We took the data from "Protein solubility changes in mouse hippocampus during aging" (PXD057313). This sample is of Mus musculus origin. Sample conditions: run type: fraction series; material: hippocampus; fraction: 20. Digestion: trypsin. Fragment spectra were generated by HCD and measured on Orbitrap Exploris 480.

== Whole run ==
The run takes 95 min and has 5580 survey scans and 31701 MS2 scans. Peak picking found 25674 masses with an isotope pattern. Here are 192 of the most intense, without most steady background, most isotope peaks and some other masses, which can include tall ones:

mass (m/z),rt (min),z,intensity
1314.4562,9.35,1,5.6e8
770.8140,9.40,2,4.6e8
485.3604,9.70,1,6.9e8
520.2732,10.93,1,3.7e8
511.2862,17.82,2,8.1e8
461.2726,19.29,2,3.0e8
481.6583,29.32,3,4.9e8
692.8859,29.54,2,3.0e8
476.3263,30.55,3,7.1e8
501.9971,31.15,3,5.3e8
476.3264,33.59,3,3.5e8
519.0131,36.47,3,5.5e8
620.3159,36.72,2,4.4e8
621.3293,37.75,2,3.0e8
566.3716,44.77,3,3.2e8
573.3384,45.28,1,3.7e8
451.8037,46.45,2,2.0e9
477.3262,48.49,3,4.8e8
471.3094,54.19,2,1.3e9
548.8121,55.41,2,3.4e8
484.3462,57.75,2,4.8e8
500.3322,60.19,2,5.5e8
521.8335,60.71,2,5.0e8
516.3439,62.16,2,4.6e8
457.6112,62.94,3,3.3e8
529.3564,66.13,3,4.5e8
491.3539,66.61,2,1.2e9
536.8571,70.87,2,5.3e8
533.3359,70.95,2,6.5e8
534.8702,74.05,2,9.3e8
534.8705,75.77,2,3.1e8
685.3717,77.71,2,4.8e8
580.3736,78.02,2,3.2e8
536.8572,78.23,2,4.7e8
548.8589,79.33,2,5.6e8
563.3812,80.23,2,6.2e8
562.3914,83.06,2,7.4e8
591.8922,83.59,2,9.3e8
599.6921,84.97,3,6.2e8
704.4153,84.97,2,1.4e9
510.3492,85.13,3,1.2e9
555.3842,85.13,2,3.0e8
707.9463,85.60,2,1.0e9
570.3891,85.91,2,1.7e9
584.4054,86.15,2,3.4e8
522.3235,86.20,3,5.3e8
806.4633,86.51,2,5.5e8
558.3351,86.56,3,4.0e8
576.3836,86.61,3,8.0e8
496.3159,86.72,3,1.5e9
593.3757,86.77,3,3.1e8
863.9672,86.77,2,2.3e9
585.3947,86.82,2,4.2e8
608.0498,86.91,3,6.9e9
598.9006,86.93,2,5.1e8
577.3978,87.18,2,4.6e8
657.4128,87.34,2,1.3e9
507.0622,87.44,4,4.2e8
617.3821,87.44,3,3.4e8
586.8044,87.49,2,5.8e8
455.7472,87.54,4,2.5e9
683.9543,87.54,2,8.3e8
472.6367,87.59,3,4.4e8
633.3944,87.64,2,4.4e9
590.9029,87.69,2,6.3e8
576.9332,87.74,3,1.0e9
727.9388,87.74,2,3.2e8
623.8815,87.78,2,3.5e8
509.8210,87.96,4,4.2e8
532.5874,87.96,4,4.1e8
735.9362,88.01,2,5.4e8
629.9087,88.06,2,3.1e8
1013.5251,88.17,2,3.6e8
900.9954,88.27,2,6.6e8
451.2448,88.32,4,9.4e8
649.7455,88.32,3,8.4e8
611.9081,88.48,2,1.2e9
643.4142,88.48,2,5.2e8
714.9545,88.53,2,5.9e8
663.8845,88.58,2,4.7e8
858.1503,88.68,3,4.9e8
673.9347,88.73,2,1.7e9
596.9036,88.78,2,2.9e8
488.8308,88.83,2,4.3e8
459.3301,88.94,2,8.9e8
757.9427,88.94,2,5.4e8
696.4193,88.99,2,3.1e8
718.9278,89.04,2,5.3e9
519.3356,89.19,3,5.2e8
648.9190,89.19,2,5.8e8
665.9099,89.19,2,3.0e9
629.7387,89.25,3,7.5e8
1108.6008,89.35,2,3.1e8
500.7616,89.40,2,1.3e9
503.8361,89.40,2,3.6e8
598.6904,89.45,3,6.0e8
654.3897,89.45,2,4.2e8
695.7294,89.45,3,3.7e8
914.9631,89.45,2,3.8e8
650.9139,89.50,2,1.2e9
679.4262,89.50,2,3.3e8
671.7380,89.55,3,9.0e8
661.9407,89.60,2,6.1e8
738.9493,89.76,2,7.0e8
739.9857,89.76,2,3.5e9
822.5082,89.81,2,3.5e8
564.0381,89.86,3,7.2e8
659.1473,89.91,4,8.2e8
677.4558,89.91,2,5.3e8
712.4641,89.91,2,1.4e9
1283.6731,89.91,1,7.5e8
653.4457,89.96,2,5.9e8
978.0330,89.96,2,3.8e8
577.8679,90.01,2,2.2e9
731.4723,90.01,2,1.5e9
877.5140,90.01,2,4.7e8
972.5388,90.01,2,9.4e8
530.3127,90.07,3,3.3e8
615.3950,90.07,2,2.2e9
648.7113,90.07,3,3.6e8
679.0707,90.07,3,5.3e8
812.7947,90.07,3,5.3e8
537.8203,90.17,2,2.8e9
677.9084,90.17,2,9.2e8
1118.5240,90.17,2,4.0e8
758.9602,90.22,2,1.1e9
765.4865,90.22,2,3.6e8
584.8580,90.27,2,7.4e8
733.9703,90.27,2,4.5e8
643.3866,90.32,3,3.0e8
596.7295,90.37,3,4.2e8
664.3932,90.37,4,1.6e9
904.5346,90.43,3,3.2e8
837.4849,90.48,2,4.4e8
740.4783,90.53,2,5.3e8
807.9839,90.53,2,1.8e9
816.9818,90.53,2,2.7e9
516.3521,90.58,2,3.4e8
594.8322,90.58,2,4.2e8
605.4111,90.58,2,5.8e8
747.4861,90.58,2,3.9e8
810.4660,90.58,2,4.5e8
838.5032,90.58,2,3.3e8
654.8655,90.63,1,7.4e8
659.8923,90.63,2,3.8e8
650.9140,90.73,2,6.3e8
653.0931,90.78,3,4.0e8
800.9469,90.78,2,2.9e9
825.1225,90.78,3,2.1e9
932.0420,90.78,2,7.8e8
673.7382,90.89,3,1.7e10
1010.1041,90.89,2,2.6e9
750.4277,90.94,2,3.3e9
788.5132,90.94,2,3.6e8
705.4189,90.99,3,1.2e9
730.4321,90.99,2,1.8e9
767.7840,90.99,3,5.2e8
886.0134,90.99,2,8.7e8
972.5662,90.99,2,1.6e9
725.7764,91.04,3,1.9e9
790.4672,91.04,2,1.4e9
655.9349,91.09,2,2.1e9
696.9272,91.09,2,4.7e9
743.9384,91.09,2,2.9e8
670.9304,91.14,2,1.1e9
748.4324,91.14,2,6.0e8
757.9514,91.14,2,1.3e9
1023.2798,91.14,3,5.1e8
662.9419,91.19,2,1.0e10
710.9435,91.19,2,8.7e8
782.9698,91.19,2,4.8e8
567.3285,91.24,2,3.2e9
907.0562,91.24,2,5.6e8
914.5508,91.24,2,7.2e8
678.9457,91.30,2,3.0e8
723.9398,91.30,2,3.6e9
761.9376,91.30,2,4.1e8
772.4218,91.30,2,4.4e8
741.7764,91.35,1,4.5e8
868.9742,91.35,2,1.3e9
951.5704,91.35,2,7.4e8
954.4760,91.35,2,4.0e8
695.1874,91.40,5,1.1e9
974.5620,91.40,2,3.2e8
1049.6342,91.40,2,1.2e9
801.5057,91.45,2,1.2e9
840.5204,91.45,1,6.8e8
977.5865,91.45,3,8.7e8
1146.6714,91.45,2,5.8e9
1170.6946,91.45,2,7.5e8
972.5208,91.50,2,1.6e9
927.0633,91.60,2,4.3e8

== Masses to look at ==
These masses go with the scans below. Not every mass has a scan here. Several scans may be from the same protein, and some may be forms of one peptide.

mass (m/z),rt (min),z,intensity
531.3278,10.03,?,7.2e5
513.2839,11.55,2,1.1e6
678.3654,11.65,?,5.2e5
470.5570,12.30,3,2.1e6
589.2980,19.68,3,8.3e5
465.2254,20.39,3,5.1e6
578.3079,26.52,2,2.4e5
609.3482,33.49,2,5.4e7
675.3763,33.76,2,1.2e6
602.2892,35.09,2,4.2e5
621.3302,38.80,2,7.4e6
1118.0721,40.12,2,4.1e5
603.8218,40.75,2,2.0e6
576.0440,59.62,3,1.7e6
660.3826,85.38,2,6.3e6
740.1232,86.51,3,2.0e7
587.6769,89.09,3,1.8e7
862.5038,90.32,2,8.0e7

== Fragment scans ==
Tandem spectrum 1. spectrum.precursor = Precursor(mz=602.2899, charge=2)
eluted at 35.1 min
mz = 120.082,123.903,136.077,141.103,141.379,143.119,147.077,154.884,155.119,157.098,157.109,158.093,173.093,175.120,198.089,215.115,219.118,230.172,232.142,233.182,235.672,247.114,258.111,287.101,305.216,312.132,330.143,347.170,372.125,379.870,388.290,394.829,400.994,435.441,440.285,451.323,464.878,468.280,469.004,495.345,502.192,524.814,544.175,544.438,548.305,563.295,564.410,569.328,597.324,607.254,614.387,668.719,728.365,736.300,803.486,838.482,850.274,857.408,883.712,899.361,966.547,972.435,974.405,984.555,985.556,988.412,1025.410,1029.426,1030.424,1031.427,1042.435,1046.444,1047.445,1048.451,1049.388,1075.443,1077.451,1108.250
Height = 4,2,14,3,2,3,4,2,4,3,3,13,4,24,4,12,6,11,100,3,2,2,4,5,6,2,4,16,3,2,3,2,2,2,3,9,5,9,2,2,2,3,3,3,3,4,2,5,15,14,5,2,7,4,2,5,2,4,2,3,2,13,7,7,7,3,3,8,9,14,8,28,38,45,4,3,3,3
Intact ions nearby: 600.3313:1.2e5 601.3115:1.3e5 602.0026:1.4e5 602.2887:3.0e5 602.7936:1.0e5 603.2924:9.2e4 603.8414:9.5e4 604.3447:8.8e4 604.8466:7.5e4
Peptide candidates: {"[TMTpro]-YEMEDGR": 0.99}
Source protein: Adenylate cyclase type 9 (Adcy9, P51830)
Ions assigned: Y immonium = 136.077, y1-H2O = 157.109, y1-NH3 = 158.093, y1 = 175.120, y2-NH3 = 215.115, y2 = 232.142, intact tag = 305.216, y3-NH3 = 330.143, y3 = 347.170, a1 = 440.285, b1 = 468.280, a2 = 569.328, b2 = 597.324, y5 = 607.254, b3 = 728.365, y6 = 736.300, b4 = 857.408, b5 = 972.435

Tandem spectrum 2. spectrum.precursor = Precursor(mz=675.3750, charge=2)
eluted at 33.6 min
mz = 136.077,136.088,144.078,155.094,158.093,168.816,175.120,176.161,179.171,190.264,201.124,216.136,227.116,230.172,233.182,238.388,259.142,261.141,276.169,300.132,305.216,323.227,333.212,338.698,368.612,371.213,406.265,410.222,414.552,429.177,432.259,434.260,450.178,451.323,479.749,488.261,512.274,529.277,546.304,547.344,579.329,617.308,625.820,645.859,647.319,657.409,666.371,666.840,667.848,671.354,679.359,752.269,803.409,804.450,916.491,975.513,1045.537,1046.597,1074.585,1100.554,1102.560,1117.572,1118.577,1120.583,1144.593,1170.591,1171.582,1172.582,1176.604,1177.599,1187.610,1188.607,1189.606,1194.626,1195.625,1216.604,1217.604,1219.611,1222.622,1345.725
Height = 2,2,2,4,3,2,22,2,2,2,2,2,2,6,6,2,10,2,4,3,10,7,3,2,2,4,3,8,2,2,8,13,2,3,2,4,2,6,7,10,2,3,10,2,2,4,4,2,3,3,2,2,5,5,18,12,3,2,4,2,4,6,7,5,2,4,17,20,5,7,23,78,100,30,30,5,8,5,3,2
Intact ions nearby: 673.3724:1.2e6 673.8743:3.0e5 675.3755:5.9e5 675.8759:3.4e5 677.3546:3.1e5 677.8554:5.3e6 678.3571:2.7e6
Peptide candidates: {"[TMTpro]-EIEQNGVTR": 0.99}
Source protein: Transmembrane and coiled-coil domain protein 3 (Tmcc3, Q8R310)
Ions assigned: y1-NH3 = 158.093, y1 = 175.120, y2-NH3 = 259.142, y2 = 276.169, internal QNG = 300.132, intact tag = 305.216, a1 = 406.265, internal EQNG = 429.177, y4 = 432.259, b1 = 434.260, y5-NH3 = 529.277, y5 = 546.304, b2 = 547.344, precursor-H2O(2+) = 666.371, y7 = 803.409, b4 = 804.450, y8 = 916.491, b6 = 975.513, b7 = 1074.585

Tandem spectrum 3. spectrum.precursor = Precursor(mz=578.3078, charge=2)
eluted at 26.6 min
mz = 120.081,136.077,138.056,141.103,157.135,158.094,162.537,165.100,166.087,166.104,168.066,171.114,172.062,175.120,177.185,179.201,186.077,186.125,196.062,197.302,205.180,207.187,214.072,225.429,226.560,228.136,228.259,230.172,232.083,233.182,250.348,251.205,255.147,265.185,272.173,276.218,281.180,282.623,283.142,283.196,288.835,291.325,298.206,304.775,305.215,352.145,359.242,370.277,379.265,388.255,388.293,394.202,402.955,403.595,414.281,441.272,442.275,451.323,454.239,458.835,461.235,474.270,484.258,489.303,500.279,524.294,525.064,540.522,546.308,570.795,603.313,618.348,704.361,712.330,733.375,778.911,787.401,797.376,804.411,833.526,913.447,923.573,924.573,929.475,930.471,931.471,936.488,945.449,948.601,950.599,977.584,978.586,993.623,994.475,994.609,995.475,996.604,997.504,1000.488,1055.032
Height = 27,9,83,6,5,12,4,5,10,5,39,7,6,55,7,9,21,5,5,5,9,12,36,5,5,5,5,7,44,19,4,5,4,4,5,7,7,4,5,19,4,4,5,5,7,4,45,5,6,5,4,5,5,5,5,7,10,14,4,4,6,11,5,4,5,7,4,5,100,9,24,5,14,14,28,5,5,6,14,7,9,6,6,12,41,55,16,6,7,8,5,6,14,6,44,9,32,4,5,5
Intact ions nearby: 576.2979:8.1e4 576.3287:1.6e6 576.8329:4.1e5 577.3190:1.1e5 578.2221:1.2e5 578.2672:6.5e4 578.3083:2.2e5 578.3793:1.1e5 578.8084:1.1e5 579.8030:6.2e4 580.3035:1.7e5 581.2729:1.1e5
Peptide candidates: {"[TMTpro]-M[Oxidation]TEDALR": 0.90}
Source protein: Transcriptional repressor p66-beta (Gatad2b, Q8VHR5)
Ions assigned: y1-NH3 = 158.094, y1 = 175.120, intact tag = 305.215, y3 = 359.242, y4 = 474.270, b2-CH4SO = 489.303, precursor-CH4SO(2+) = 546.308, y5 = 603.313, b3-CH4SO = 618.348, y6 = 704.361, b4-CH4SO = 733.375, b4 = 797.376, b5-CH4SO = 804.411

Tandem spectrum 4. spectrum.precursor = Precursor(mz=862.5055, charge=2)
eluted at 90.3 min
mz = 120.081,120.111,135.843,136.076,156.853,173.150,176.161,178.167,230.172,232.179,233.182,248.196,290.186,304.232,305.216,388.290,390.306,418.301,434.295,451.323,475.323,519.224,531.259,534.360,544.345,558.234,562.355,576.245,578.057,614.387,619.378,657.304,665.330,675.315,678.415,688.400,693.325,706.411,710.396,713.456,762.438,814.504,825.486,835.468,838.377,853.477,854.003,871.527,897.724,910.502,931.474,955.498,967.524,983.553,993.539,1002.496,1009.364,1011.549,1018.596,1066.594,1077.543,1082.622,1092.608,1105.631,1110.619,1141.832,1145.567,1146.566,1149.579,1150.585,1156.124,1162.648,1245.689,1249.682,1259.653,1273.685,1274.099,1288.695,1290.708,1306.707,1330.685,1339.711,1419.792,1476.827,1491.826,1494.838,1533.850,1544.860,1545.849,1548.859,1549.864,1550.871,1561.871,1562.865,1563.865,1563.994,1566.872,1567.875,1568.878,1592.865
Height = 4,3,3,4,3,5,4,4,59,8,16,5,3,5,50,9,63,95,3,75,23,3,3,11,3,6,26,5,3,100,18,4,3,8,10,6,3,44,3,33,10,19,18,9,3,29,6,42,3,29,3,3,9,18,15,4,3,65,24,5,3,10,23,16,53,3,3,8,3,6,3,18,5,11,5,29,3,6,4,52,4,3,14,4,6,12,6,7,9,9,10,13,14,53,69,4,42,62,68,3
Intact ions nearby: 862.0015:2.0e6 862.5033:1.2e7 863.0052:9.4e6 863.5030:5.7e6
Peptide candidates: {"[TMTpro]-IGSGSFGTVYK[TMTpro]": 0.99}
Source protein: Serine/threonine-protein kinase B-raf (Braf, P28028) (or a close relative)
Ions assigned: F immonium = 120.081, Y immonium = 136.076, intact tag = 305.216, a1 = 390.306, b1 = 418.301, y1-NH3 = 434.295, y1 = 451.323, b2 = 475.323, a3 = 534.360, b3-H2O = 544.345, b3 = 562.355, y2 = 614.387, b4 = 619.378, a5 = 678.415, b5-H2O = 688.400, b5 = 706.411, y3 = 713.456, y4 = 814.504, a6 = 825.486, b6-H2O = 835.468, b6 = 853.477, y5 = 871.527, b7 = 910.502, a8 = 983.553, b8-H2O = 993.539, b8 = 1011.549, y6 = 1018.596, a9 = 1082.622, b9-H2O = 1092.608, y7 = 1105.631, b9 = 1110.619, y8 = 1162.648, a10 = 1245.689, y9 = 1249.682, b10 = 1273.685, y10-H2O = 1288.695, y10 = 1306.707

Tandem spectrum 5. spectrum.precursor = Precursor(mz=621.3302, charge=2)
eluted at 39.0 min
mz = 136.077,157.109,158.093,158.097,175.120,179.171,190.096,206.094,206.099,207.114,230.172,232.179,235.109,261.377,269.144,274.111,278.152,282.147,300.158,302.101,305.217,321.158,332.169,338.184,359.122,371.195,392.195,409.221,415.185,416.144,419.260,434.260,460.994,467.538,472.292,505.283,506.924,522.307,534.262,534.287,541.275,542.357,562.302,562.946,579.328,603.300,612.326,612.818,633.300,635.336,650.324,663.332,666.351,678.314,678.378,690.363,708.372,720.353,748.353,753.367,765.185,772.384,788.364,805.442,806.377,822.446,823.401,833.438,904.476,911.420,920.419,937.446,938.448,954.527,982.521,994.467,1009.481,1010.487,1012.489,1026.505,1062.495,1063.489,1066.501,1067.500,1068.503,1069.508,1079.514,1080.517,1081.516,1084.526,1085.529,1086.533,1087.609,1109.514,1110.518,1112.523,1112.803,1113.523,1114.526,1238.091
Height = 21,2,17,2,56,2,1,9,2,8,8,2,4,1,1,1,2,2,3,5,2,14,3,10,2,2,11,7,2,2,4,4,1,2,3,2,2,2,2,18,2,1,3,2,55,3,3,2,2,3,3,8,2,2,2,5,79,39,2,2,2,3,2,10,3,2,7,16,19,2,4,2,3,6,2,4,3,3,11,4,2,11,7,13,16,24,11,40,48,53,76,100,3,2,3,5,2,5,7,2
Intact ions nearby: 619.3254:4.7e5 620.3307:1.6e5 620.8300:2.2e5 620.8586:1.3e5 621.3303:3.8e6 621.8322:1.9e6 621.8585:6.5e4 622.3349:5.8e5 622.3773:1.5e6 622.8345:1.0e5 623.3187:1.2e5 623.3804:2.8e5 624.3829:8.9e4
Peptide candidates: {"[TMTpro]-NDEGIAYR": 0.99}
Source protein: Peroxiredoxin-2 (Prdx2, Q61171)
Ions assigned: Y immonium = 136.077, y1-H2O = 157.109, y1-NH3 = 158.093, y1 = 175.120, internal AY-CO = 207.114, internal AY = 235.109, internal EGI-H2O = 282.147, internal EGI = 300.158, internal DEG = 302.101, intact tag = 305.217, y2-NH3 = 321.158, y2 = 338.184, internal EGIA = 371.195, y3-NH3 = 392.195, y3 = 409.221, internal DEGI = 415.185, b1 = 419.260, y4-NH3 = 505.283, y4 = 522.307, b2 = 534.287, y5-NH3 = 562.302, y5 = 579.328, precursor-H2O(2+) = 612.326, precursor-NH3(2+) = 612.818, a3 = 635.336, b3 = 663.332, y6-H2O = 690.363, y6 = 708.372, b4 = 720.353, a5 = 805.442, y7-NH3 = 806.377, y7 = 823.401, b5 = 833.438, b6 = 904.476

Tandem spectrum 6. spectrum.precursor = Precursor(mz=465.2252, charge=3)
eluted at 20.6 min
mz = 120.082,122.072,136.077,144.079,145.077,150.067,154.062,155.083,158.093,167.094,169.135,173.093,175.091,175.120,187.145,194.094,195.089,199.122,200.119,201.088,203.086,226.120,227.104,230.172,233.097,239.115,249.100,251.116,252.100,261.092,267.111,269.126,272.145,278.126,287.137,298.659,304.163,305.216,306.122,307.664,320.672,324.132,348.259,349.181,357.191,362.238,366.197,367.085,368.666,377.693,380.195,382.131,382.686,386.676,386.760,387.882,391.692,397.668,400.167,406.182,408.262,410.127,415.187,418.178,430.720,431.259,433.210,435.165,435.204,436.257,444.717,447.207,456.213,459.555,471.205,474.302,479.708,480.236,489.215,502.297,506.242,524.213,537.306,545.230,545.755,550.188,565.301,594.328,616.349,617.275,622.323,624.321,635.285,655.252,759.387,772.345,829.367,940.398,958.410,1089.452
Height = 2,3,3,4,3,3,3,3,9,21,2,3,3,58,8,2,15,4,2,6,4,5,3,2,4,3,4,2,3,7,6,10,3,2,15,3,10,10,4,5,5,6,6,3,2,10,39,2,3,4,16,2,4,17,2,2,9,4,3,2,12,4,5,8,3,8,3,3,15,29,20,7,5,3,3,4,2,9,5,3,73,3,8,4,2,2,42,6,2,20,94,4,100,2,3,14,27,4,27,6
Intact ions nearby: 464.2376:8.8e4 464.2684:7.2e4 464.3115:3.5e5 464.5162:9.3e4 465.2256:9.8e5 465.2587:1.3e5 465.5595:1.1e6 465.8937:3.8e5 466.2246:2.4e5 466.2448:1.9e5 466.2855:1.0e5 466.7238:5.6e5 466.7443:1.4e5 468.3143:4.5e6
Peptide candidates: {"[TMTpro]-MEGHEAMER": 0.99}
Source protein: Transcriptional repressor p66-beta (Gatad2b, Q8VHR5)
Ions assigned: y1-NH3 = 158.093, internal GH-CO = 167.094, internal EA-CO = 173.093, internal AM-CO = 175.091, y1 = 175.120, internal GH = 195.089, internal EA = 201.088, internal AM = 203.086, internal ME-CO = 233.097, internal HE-CO = 239.115, internal HE-H2O = 249.100, internal ME = 261.092, internal HE = 267.111, y2-NH3 = 287.137, y2 = 304.163, intact tag = 305.216, internal EGH-H2O = 306.122, internal EGH = 324.132, b4(2+) = 380.195, y6(2+) = 386.676, y7-H2O(2+) = 406.182, a1 = 408.262, y7(2+) = 415.187, y3-NH3 = 418.178, y3 = 435.204, b1 = 436.257, b5(2+) = 444.717, y8(2+) = 479.708, b6(2+) = 480.236, y4-NH3 = 489.215, y4 = 506.242, a2 = 537.306, b7(2+) = 545.755, b2 = 565.301, a3 = 594.328, y5-H2O = 617.275, b3 = 622.323, y5 = 635.285, b4 = 759.387, y6 = 772.345, y7 = 829.367, y8-H2O = 940.398, y8 = 958.410

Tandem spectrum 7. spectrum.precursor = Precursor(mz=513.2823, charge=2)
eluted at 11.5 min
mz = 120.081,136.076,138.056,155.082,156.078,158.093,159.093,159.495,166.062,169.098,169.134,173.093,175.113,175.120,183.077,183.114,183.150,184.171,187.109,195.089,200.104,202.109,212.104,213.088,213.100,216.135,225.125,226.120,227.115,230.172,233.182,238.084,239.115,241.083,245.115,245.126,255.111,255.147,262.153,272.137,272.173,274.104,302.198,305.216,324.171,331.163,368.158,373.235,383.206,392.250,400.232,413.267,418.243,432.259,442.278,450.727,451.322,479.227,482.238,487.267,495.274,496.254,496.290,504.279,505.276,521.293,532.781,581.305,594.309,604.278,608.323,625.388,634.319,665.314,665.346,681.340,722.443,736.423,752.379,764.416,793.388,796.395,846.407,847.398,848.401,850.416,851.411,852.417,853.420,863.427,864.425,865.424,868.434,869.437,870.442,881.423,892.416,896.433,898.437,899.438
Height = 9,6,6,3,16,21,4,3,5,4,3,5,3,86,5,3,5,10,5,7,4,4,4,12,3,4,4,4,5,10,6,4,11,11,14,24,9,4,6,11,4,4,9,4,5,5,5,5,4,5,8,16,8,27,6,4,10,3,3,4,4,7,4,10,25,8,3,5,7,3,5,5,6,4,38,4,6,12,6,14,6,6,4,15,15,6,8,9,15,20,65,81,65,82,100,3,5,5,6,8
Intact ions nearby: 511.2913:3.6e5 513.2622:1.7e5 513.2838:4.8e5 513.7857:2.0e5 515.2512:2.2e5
Peptide candidates: {"[TMTpro]-SESGVSR": 0.98}
Source protein: Trafficking protein particle complex subunit 12 (Trappc12, Q8K2L8)
Ions assigned: y1-NH3 = 158.093, y1 = 175.120, y2-NH3 = 245.126, y2 = 262.153, internal ESG = 274.104, intact tag = 305.216, internal SGVS = 331.163, b1 = 392.250, y4-H2O = 400.232, y4 = 418.243, y5-H2O = 487.267, precursor-H2O(2+) = 504.279, y5 = 505.276, b2 = 521.293, b3 = 608.323, y6 = 634.319, b4 = 665.346, a5 = 736.423, b5 = 764.416

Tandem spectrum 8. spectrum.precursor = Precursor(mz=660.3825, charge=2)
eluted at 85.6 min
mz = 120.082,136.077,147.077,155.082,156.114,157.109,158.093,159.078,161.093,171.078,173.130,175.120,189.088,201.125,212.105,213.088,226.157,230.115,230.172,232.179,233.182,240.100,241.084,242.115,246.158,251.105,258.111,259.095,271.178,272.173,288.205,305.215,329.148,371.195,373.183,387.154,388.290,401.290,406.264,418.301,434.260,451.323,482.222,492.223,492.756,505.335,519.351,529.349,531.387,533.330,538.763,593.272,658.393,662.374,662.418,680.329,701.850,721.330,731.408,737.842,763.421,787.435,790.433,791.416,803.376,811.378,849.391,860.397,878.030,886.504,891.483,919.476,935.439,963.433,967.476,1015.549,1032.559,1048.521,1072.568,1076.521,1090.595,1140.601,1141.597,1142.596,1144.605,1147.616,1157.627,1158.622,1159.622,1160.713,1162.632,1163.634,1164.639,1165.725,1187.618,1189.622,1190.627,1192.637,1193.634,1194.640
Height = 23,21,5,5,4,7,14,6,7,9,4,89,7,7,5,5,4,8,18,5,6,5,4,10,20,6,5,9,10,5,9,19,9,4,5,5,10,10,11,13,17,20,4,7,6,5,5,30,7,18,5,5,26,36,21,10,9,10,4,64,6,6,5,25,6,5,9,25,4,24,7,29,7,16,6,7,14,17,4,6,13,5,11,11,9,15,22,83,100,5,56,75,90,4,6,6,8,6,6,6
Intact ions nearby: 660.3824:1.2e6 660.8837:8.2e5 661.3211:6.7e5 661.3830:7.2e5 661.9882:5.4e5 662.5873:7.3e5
Peptide candidates: {"[TMTpro]-EVEEQLIR": 0.99}
Source protein: Chondroitin sulfate proteoglycan 4 (Cspg4, Q8VHY0)
Ions assigned: y1-H2O = 157.109, y1-NH3 = 158.093, y1 = 175.120, y2-NH3 = 271.178, y2 = 288.205, intact tag = 305.215, internal EQL = 371.195, internal EEQ = 387.154, y3 = 401.290, a1 = 406.264, b1 = 434.260, a2 = 505.335, y4 = 529.349, b2 = 533.330, y5 = 658.393, b3 = 662.374, a4 = 763.421, y6 = 787.435, b4 = 791.416, y7 = 886.504, a5 = 891.483, b5 = 919.476, b6 = 1032.559

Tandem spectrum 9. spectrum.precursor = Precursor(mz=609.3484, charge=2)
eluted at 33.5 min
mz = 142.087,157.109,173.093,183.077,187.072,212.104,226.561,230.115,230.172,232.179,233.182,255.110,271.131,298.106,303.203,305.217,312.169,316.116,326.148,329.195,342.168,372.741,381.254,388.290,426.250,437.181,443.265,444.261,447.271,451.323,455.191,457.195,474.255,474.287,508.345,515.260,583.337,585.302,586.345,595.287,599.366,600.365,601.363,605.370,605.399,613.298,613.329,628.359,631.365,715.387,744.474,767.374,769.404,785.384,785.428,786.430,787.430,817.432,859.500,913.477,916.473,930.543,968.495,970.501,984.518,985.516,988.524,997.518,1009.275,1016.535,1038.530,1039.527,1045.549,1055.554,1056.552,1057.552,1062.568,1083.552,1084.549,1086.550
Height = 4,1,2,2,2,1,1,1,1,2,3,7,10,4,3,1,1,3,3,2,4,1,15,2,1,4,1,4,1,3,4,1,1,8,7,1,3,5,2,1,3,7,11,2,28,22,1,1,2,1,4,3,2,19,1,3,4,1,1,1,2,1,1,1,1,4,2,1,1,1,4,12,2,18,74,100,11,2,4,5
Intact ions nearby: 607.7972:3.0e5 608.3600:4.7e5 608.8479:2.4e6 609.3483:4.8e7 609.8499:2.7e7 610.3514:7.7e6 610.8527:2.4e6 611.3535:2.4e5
Peptide candidates: {"[Acetyl]-VEADRPGK[TMTpro]": 0.99}
Source protein: RNA-binding motif protein, X chromosome (Rbmx, Q9WV02) (or a close relative)
Ions assigned: b1 = 142.087, b2 = 271.131, internal EAD-H2O = 298.106, intact tag = 305.217, internal EAD = 316.116, b3 = 342.168, y4-NH3(2+) = 372.741, y4(2+) = 381.254, y1 = 451.323, b4 = 457.195, y6(2+) = 474.287, y2 = 508.345, a5 = 585.302, b5-H2O = 595.287, y3 = 605.399, b5 = 613.298, y4-NH3 = 744.474, b7 = 767.374, y5-NH3 = 859.500, y6-NH3 = 930.543

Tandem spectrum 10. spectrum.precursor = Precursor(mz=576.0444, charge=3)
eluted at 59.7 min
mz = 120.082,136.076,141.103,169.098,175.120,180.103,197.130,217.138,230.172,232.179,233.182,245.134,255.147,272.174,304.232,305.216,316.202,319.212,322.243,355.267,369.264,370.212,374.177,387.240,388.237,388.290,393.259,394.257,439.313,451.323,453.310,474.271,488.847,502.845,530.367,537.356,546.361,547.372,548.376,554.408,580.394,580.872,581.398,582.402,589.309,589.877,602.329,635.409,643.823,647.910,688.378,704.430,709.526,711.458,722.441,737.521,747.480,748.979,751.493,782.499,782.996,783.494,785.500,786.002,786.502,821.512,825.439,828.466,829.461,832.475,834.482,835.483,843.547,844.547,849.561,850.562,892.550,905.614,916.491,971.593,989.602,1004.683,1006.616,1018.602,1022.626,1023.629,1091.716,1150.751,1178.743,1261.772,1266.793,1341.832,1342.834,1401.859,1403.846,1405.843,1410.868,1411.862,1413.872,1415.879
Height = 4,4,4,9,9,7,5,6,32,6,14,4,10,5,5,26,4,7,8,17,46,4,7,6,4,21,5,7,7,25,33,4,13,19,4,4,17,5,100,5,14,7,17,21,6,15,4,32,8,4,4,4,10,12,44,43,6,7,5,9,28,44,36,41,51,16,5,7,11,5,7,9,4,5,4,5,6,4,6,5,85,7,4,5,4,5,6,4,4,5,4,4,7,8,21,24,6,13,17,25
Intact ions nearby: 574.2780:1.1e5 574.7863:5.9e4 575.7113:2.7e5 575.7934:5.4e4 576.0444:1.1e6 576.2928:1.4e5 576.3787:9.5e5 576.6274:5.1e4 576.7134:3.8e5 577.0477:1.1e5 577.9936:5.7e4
Peptide candidates: {"[TMTpro]-K[TMTpro]PAVSSPK[TMTpro]": 0.99}
Source protein: Microtubule-associated tumor suppressor candidate 2 homolog (Mtus2, Q3UHD3)
Ions assigned: intact tag = 305.216, b1(2+) = 369.264, y1 = 451.323, b3(2+) = 453.310, b4(2+) = 502.845, y2-H2O = 530.367, b5-H2O(2+) = 537.356, b5(2+) = 546.361, y2 = 548.376, b6-H2O(2+) = 580.872, b6(2+) = 589.877, y3 = 635.409, y4-H2O = 704.430, a1 = 709.526, y4 = 722.441, b1 = 737.521, y5 = 821.512, y6 = 892.550, b3 = 905.614, y7-H2O = 971.593, y7 = 989.602, b4 = 1004.683, b5 = 1091.716, a6 = 1150.751, b6 = 1178.743

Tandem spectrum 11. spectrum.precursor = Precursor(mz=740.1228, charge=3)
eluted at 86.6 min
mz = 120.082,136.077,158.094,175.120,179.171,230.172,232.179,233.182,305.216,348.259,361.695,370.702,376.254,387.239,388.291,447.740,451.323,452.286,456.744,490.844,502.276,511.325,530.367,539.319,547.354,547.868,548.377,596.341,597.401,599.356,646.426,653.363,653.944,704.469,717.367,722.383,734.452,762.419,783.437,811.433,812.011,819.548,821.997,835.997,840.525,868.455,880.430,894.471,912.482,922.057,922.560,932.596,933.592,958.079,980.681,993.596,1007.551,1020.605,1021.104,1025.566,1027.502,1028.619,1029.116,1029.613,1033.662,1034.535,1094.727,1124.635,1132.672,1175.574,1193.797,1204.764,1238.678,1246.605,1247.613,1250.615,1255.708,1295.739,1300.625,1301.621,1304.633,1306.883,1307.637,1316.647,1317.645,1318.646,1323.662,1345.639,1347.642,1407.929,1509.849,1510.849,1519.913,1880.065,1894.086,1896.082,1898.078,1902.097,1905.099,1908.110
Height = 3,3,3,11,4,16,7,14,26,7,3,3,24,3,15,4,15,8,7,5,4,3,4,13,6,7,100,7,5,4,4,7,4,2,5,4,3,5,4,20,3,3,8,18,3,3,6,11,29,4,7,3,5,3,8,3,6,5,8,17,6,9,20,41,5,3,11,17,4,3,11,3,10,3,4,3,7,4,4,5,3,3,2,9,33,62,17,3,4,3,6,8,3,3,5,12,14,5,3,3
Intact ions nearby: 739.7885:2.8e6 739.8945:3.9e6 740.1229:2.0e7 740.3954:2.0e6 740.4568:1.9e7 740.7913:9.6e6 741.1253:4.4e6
Peptide candidates: {"[TMTpro]-AYGGSATIVNK[TMTpro]PK[TMTpro]": 0.99}
Source protein: Transmembrane and coiled-coil domain protein 3 (Tmcc3, Q8R310)
Ions assigned: Y immonium = 136.077, intact tag = 305.216, a1 = 348.259, b1 = 376.254, y1 = 451.323, y3(2+) = 490.844, a2 = 511.325, y2-H2O = 530.367, b2 = 539.319, internal NK[TMTpro] = 547.354, y4(2+) = 547.868, y2 = 548.377, b3 = 596.341, y5(2+) = 597.401, internal VNK[TMTpro] = 646.426, b4 = 653.363, y6(2+) = 653.944, y7(2+) = 704.469, b5-H2O = 722.383, precursor-NH3(3+) = 734.452, a6 = 783.437, b6 = 811.433, y10(2+) = 812.011, b11(2+) = 835.997, y11(2+) = 840.525, b7-H2O = 894.471, b7 = 912.482, y12(2+) = 922.057, y12(2+)+i = 922.560, y3 = 980.681, b8-H2O = 1007.551, b8 = 1025.566, y4 = 1094.727, b9 = 1124.635, y5 = 1193.797, b10 = 1238.678, y6 = 1306.883, y7 = 1407.929
Probably mixed in: [TMTpro]-FFYSQGAQAR (2+, m/z 739.90): y1 = 175.120, y5 = 502.276, b2 = 599.356, y7 = 717.367, b3 = 762.419, y8 = 880.430, y9 = 1027.502, b6 = 1034.535

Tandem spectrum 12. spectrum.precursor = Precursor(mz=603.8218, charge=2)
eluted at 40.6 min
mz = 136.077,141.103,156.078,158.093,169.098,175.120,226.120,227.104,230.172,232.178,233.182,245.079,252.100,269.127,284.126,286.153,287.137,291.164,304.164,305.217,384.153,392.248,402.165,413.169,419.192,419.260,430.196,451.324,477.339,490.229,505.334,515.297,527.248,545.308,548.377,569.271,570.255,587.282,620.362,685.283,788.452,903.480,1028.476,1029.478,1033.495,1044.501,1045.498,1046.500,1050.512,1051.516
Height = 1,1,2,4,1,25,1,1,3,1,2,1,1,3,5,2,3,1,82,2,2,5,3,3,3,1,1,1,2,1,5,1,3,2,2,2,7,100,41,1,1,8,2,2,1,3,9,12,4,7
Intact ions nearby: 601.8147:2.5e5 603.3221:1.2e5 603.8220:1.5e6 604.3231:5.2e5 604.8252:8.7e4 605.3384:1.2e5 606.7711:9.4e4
Peptide candidates: {"[TMTpro]-SLDPADER": 0.99}
Source protein: Transcriptional repressor p66-beta (Gatad2b, Q8VHR5)
Ions assigned: internal PA-CO = 141.103, y1-NH3 = 158.093, internal PA = 169.098, y1 = 175.120, internal DE = 245.079, internal DPA = 284.126, y2-H2O = 286.153, y2-NH3 = 287.137, y2 = 304.164, intact tag = 305.217, b1 = 392.248, y3-NH3 = 402.165, internal PADE = 413.169, y3 = 419.192, a2 = 477.339, y4 = 490.229, b2 = 505.334, y5-H2O = 569.271, y5-NH3 = 570.255, y5 = 587.282, b3 = 620.362, y6-NH3 = 685.283, b5 = 788.452, b6 = 903.480

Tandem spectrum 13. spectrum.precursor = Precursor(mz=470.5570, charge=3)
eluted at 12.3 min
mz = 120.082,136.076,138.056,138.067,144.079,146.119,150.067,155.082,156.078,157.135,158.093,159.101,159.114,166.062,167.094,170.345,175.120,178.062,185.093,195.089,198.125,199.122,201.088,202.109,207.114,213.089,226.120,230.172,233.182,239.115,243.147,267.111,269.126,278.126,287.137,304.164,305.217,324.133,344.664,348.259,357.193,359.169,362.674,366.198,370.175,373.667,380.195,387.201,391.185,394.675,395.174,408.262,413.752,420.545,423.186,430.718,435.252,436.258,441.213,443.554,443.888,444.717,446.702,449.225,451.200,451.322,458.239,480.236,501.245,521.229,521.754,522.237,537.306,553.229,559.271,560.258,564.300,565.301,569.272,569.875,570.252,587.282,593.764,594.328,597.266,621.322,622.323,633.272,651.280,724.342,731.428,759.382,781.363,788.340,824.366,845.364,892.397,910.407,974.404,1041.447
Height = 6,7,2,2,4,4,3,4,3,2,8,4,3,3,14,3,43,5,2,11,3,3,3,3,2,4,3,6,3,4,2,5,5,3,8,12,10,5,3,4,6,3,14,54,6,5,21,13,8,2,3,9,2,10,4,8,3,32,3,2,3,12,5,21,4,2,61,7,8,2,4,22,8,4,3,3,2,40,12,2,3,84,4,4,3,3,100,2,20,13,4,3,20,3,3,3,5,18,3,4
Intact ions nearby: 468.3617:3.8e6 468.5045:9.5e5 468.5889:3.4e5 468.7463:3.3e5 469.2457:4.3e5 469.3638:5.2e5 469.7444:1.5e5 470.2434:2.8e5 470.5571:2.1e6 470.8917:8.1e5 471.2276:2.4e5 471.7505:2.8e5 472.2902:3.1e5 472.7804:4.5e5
Compared with scan 6, the neutral mass is about 16.00 Da heavier. The peaks in common include that scan's b2, b3, b4, b4(2+), b5(2+), b6(2+), y1 and y2. Moved by the same mass, divided by the ion's charge: that scan's y3 to 451.200, y4 to 522.237, y5 to 651.280, y6 to 788.340, y6(2+) to 394.675.
Peptide candidates: {"[TMTpro]-MEGHEAM[Oxidation]ER": 0.99}
Source protein: Transcriptional repressor p66-beta (Gatad2b, Q8VHR5)
Ions assigned: y1-NH3 = 158.093, y1 = 175.120, y2-NH3 = 287.137, y2 = 304.164, intact tag = 305.217, internal EGH = 324.133, y6-CH4SO(2+) = 362.674, b4(2+) = 380.195, y3-CH4SO = 387.201, y7-CH4SO(2+) = 391.185, y6(2+) = 394.675, a1 = 408.262, y7(2+) = 423.186, b1 = 436.258, b5(2+) = 444.717, precursor-CH4SO(3+) = 449.225, y3 = 451.200, y4-CH4SO = 458.239, b6(2+) = 480.236, y4 = 522.237, a2 = 537.306, b2 = 565.301, y5-CH4SO = 587.282, a3 = 594.328, b3 = 622.323, y5-H2O = 633.272, y5 = 651.280, y6-CH4SO = 724.342, b4 = 759.382, y7-CH4SO = 781.363, y6 = 788.340, y7 = 845.364, y8-CH4SO = 910.407, y8 = 974.404

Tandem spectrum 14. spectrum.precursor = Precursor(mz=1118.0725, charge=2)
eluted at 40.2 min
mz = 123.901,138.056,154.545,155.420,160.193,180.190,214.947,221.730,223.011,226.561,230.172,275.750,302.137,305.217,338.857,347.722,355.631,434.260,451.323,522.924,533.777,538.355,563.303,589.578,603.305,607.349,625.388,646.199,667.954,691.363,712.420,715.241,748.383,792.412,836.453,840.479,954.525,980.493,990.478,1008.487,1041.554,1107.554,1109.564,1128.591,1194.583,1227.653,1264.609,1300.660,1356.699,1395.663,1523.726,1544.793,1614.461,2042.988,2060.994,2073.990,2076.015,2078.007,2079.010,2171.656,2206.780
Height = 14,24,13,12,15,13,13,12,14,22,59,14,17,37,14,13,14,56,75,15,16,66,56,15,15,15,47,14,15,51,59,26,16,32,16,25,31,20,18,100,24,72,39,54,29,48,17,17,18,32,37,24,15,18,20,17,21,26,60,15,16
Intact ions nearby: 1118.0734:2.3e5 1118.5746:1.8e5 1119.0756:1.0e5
Peptide candidates: {"[TMTpro]-EEQTSEVSSNQSSSK[TMTpro]": 0.99}
Source protein: Trafficking protein particle complex subunit 12 (Trappc12, Q8K2L8)
Ions assigned: intact tag = 305.217, b1 = 434.260, y1 = 451.323, y2 = 538.355, b2 = 563.303, y3 = 625.388, b3 = 691.363, y4 = 712.420, b4 = 792.412, y5 = 840.479, y6 = 954.525, a6 = 980.493, b6-H2O = 990.478, b6 = 1008.487, y7 = 1041.554, b7 = 1107.554, precursor-NH3(2+) = 1109.564, y8 = 1128.591, b8 = 1194.583, y9 = 1227.653, y10 = 1356.699, b10 = 1395.663, b11 = 1523.726, y12 = 1544.793

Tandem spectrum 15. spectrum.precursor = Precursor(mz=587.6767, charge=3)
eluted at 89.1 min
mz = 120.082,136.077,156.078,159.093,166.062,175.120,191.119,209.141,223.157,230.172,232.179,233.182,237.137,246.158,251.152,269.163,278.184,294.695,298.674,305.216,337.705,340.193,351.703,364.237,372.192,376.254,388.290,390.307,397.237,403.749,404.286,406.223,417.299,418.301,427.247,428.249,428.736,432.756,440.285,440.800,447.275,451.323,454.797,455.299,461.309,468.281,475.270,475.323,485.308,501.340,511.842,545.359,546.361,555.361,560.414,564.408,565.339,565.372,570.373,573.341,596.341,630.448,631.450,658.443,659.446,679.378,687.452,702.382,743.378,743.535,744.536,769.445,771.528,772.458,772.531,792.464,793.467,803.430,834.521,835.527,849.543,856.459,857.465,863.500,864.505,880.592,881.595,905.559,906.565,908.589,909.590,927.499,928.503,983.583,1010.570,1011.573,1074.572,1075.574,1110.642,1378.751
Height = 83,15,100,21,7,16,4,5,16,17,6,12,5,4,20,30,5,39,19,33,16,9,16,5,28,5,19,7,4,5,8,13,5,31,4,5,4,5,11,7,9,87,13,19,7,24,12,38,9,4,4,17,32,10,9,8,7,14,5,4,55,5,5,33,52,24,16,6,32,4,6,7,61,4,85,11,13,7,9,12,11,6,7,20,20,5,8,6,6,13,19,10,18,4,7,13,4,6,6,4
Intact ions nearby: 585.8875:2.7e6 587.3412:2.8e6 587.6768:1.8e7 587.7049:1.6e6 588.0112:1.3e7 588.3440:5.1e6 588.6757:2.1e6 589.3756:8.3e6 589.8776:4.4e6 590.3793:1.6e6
Peptide candidates: {"[TMTpro]-YQM[Oxidation]LAFVHK[TMTpro]": 0.99}
Source protein: ARF GTPase-activating protein GIT1 (Git1, Q68FF6)
Ions assigned: F immonium = 120.082, Y immonium = 136.077, y2(2+) = 294.695, intact tag = 305.216, a1 = 440.285, y1 = 451.323, b1 = 468.281, y2-H2O = 570.373, b2 = 596.341, b3-CH4SO = 679.378, y3 = 687.452, b3 = 743.378, b4-CH4SO = 792.464, y4 = 834.521, b4 = 856.459, b5-CH4SO = 863.500, b5-CH4SO+i = 864.505, y5 = 905.559, y5+i = 906.565, b5 = 927.499, b6-CH4SO = 1010.570, b6 = 1074.572

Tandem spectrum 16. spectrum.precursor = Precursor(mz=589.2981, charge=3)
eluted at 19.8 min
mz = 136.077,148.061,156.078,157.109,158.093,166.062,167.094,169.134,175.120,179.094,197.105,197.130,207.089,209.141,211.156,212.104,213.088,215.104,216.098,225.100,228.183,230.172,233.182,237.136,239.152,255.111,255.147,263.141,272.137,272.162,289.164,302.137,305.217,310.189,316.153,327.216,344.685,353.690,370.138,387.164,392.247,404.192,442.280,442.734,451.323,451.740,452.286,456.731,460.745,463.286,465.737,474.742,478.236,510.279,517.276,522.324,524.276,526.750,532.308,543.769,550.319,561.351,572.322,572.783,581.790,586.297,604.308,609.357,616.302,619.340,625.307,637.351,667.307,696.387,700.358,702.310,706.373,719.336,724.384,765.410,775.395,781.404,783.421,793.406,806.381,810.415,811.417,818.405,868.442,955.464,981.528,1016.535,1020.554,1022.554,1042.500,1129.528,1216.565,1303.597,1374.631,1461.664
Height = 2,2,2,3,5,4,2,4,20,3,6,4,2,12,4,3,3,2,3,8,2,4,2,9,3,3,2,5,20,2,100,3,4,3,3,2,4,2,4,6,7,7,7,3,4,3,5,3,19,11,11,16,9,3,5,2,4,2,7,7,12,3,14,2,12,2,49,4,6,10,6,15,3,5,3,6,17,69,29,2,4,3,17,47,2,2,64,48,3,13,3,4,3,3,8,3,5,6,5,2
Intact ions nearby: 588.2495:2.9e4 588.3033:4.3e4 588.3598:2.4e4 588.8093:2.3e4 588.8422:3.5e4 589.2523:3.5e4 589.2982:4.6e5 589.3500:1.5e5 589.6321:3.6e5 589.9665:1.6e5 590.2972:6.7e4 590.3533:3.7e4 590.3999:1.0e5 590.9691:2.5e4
Peptide candidates: {"[TMTpro]-SASSSSHVDSIDNR": 0.99}
Source protein: F-box only protein 42 (Fbxo42, Q6PDJ6)
Ions assigned: y1-H2O = 157.109, y1-NH3 = 158.093, y1 = 175.120, internal SH-CO = 197.105, internal SH-H2O = 207.089, internal HV-CO = 209.141, internal VD = 215.104, internal SH = 225.100, internal HV = 237.136, y2-NH3 = 272.137, y2 = 289.164, internal VDS = 302.137, intact tag = 305.217, internal DSI = 316.153, y3-NH3 = 387.164, b1 = 392.247, y3 = 404.192, b2 = 463.286, b7-H2O(2+) = 465.737, b7(2+) = 474.742, y8(2+) = 478.236, y4 = 517.276, a3 = 522.324, b8(2+) = 524.276, b3-H2O = 532.308, b3 = 550.319, b9-H2O(2+) = 572.783, b9(2+) = 581.790, y5-H2O = 586.297, y5 = 604.308, a4 = 609.357, b10-H2O(2+) = 616.302, b4-H2O = 619.340, b10(2+) = 625.307, b4 = 637.351, a5 = 696.387, y6-NH3 = 702.310, b5-H2O = 706.373, y6 = 719.336, b5 = 724.384, a6 = 783.421, b6-H2O = 793.406, b6 = 811.417, y7 = 818.405, y8 = 955.464, y9 = 1042.500, y10 = 1129.528, y11 = 1216.565, y12 = 1303.597, y13 = 1374.631

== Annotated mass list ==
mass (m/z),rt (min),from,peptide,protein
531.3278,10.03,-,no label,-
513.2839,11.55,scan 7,[TMTpro]-SESGVSR,Trappc12
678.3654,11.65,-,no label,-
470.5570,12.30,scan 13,[TMTpro]-MEGHEAM[Oxidation]ER,Gatad2b
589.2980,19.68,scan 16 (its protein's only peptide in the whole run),[TMTpro]-SASSSSHVDSIDNR,Fbxo42 (rests on one peptide)
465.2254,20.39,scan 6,[TMTpro]-MEGHEAMER,Gatad2b
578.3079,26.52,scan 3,[TMTpro]-M[Oxidation]TEDALR,Gatad2b
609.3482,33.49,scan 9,[Acetyl]-VEADRPGK[TMTpro],Rbmx (or a close relative)
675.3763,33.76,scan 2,[TMTpro]-EIEQNGVTR,Tmcc3
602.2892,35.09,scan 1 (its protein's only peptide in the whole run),[TMTpro]-YEMEDGR,Adcy9 (rests on one peptide)
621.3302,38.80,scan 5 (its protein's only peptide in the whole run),[TMTpro]-NDEGIAYR,Prdx2 (rests on one peptide)
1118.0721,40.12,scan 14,[TMTpro]-EEQTSEVSSNQSSSK[TMTpro],Trappc12
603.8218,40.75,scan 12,[TMTpro]-SLDPADER,Gatad2b
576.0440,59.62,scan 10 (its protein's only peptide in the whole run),[TMTpro]-K[TMTpro]PAVSSPK[TMTpro],Mtus2 (rests on one peptide)
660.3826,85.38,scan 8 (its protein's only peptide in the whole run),[TMTpro]-EVEEQLIR,Cspg4 (rests on one peptide)
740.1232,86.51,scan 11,[TMTpro]-AYGGSATIVNK[TMTpro]PK[TMTpro],Tmcc3
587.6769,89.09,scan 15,[TMTpro]-YQM[Oxidation]LAFVHK[TMTpro],Git1
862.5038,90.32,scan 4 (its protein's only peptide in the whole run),[TMTpro]-IGSGSFGTVYK[TMTpro],Braf (or a close relative) (rests on one peptide)

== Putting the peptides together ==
- Scans 2 and 11: 2 peptides of Transmembrane and coiled-coil domain protein 3 (Tmcc3, Q8R310). These scans cover residues 142-150 and 238-250 of its 477 residues.
- Scans 3, 6, 12 and 13: 3 peptides of Transcriptional repressor p66-beta (Gatad2b, Q8VHR5). These scans cover residues 4-10, 17-24 and 34-42 of its 594 residues.
- Scans 7 and 14: 2 peptides of Trafficking protein particle complex subunit 12 (Trappc12, Q8K2L8). These scans cover residues 183-197 and 324-330 of its 797 residues.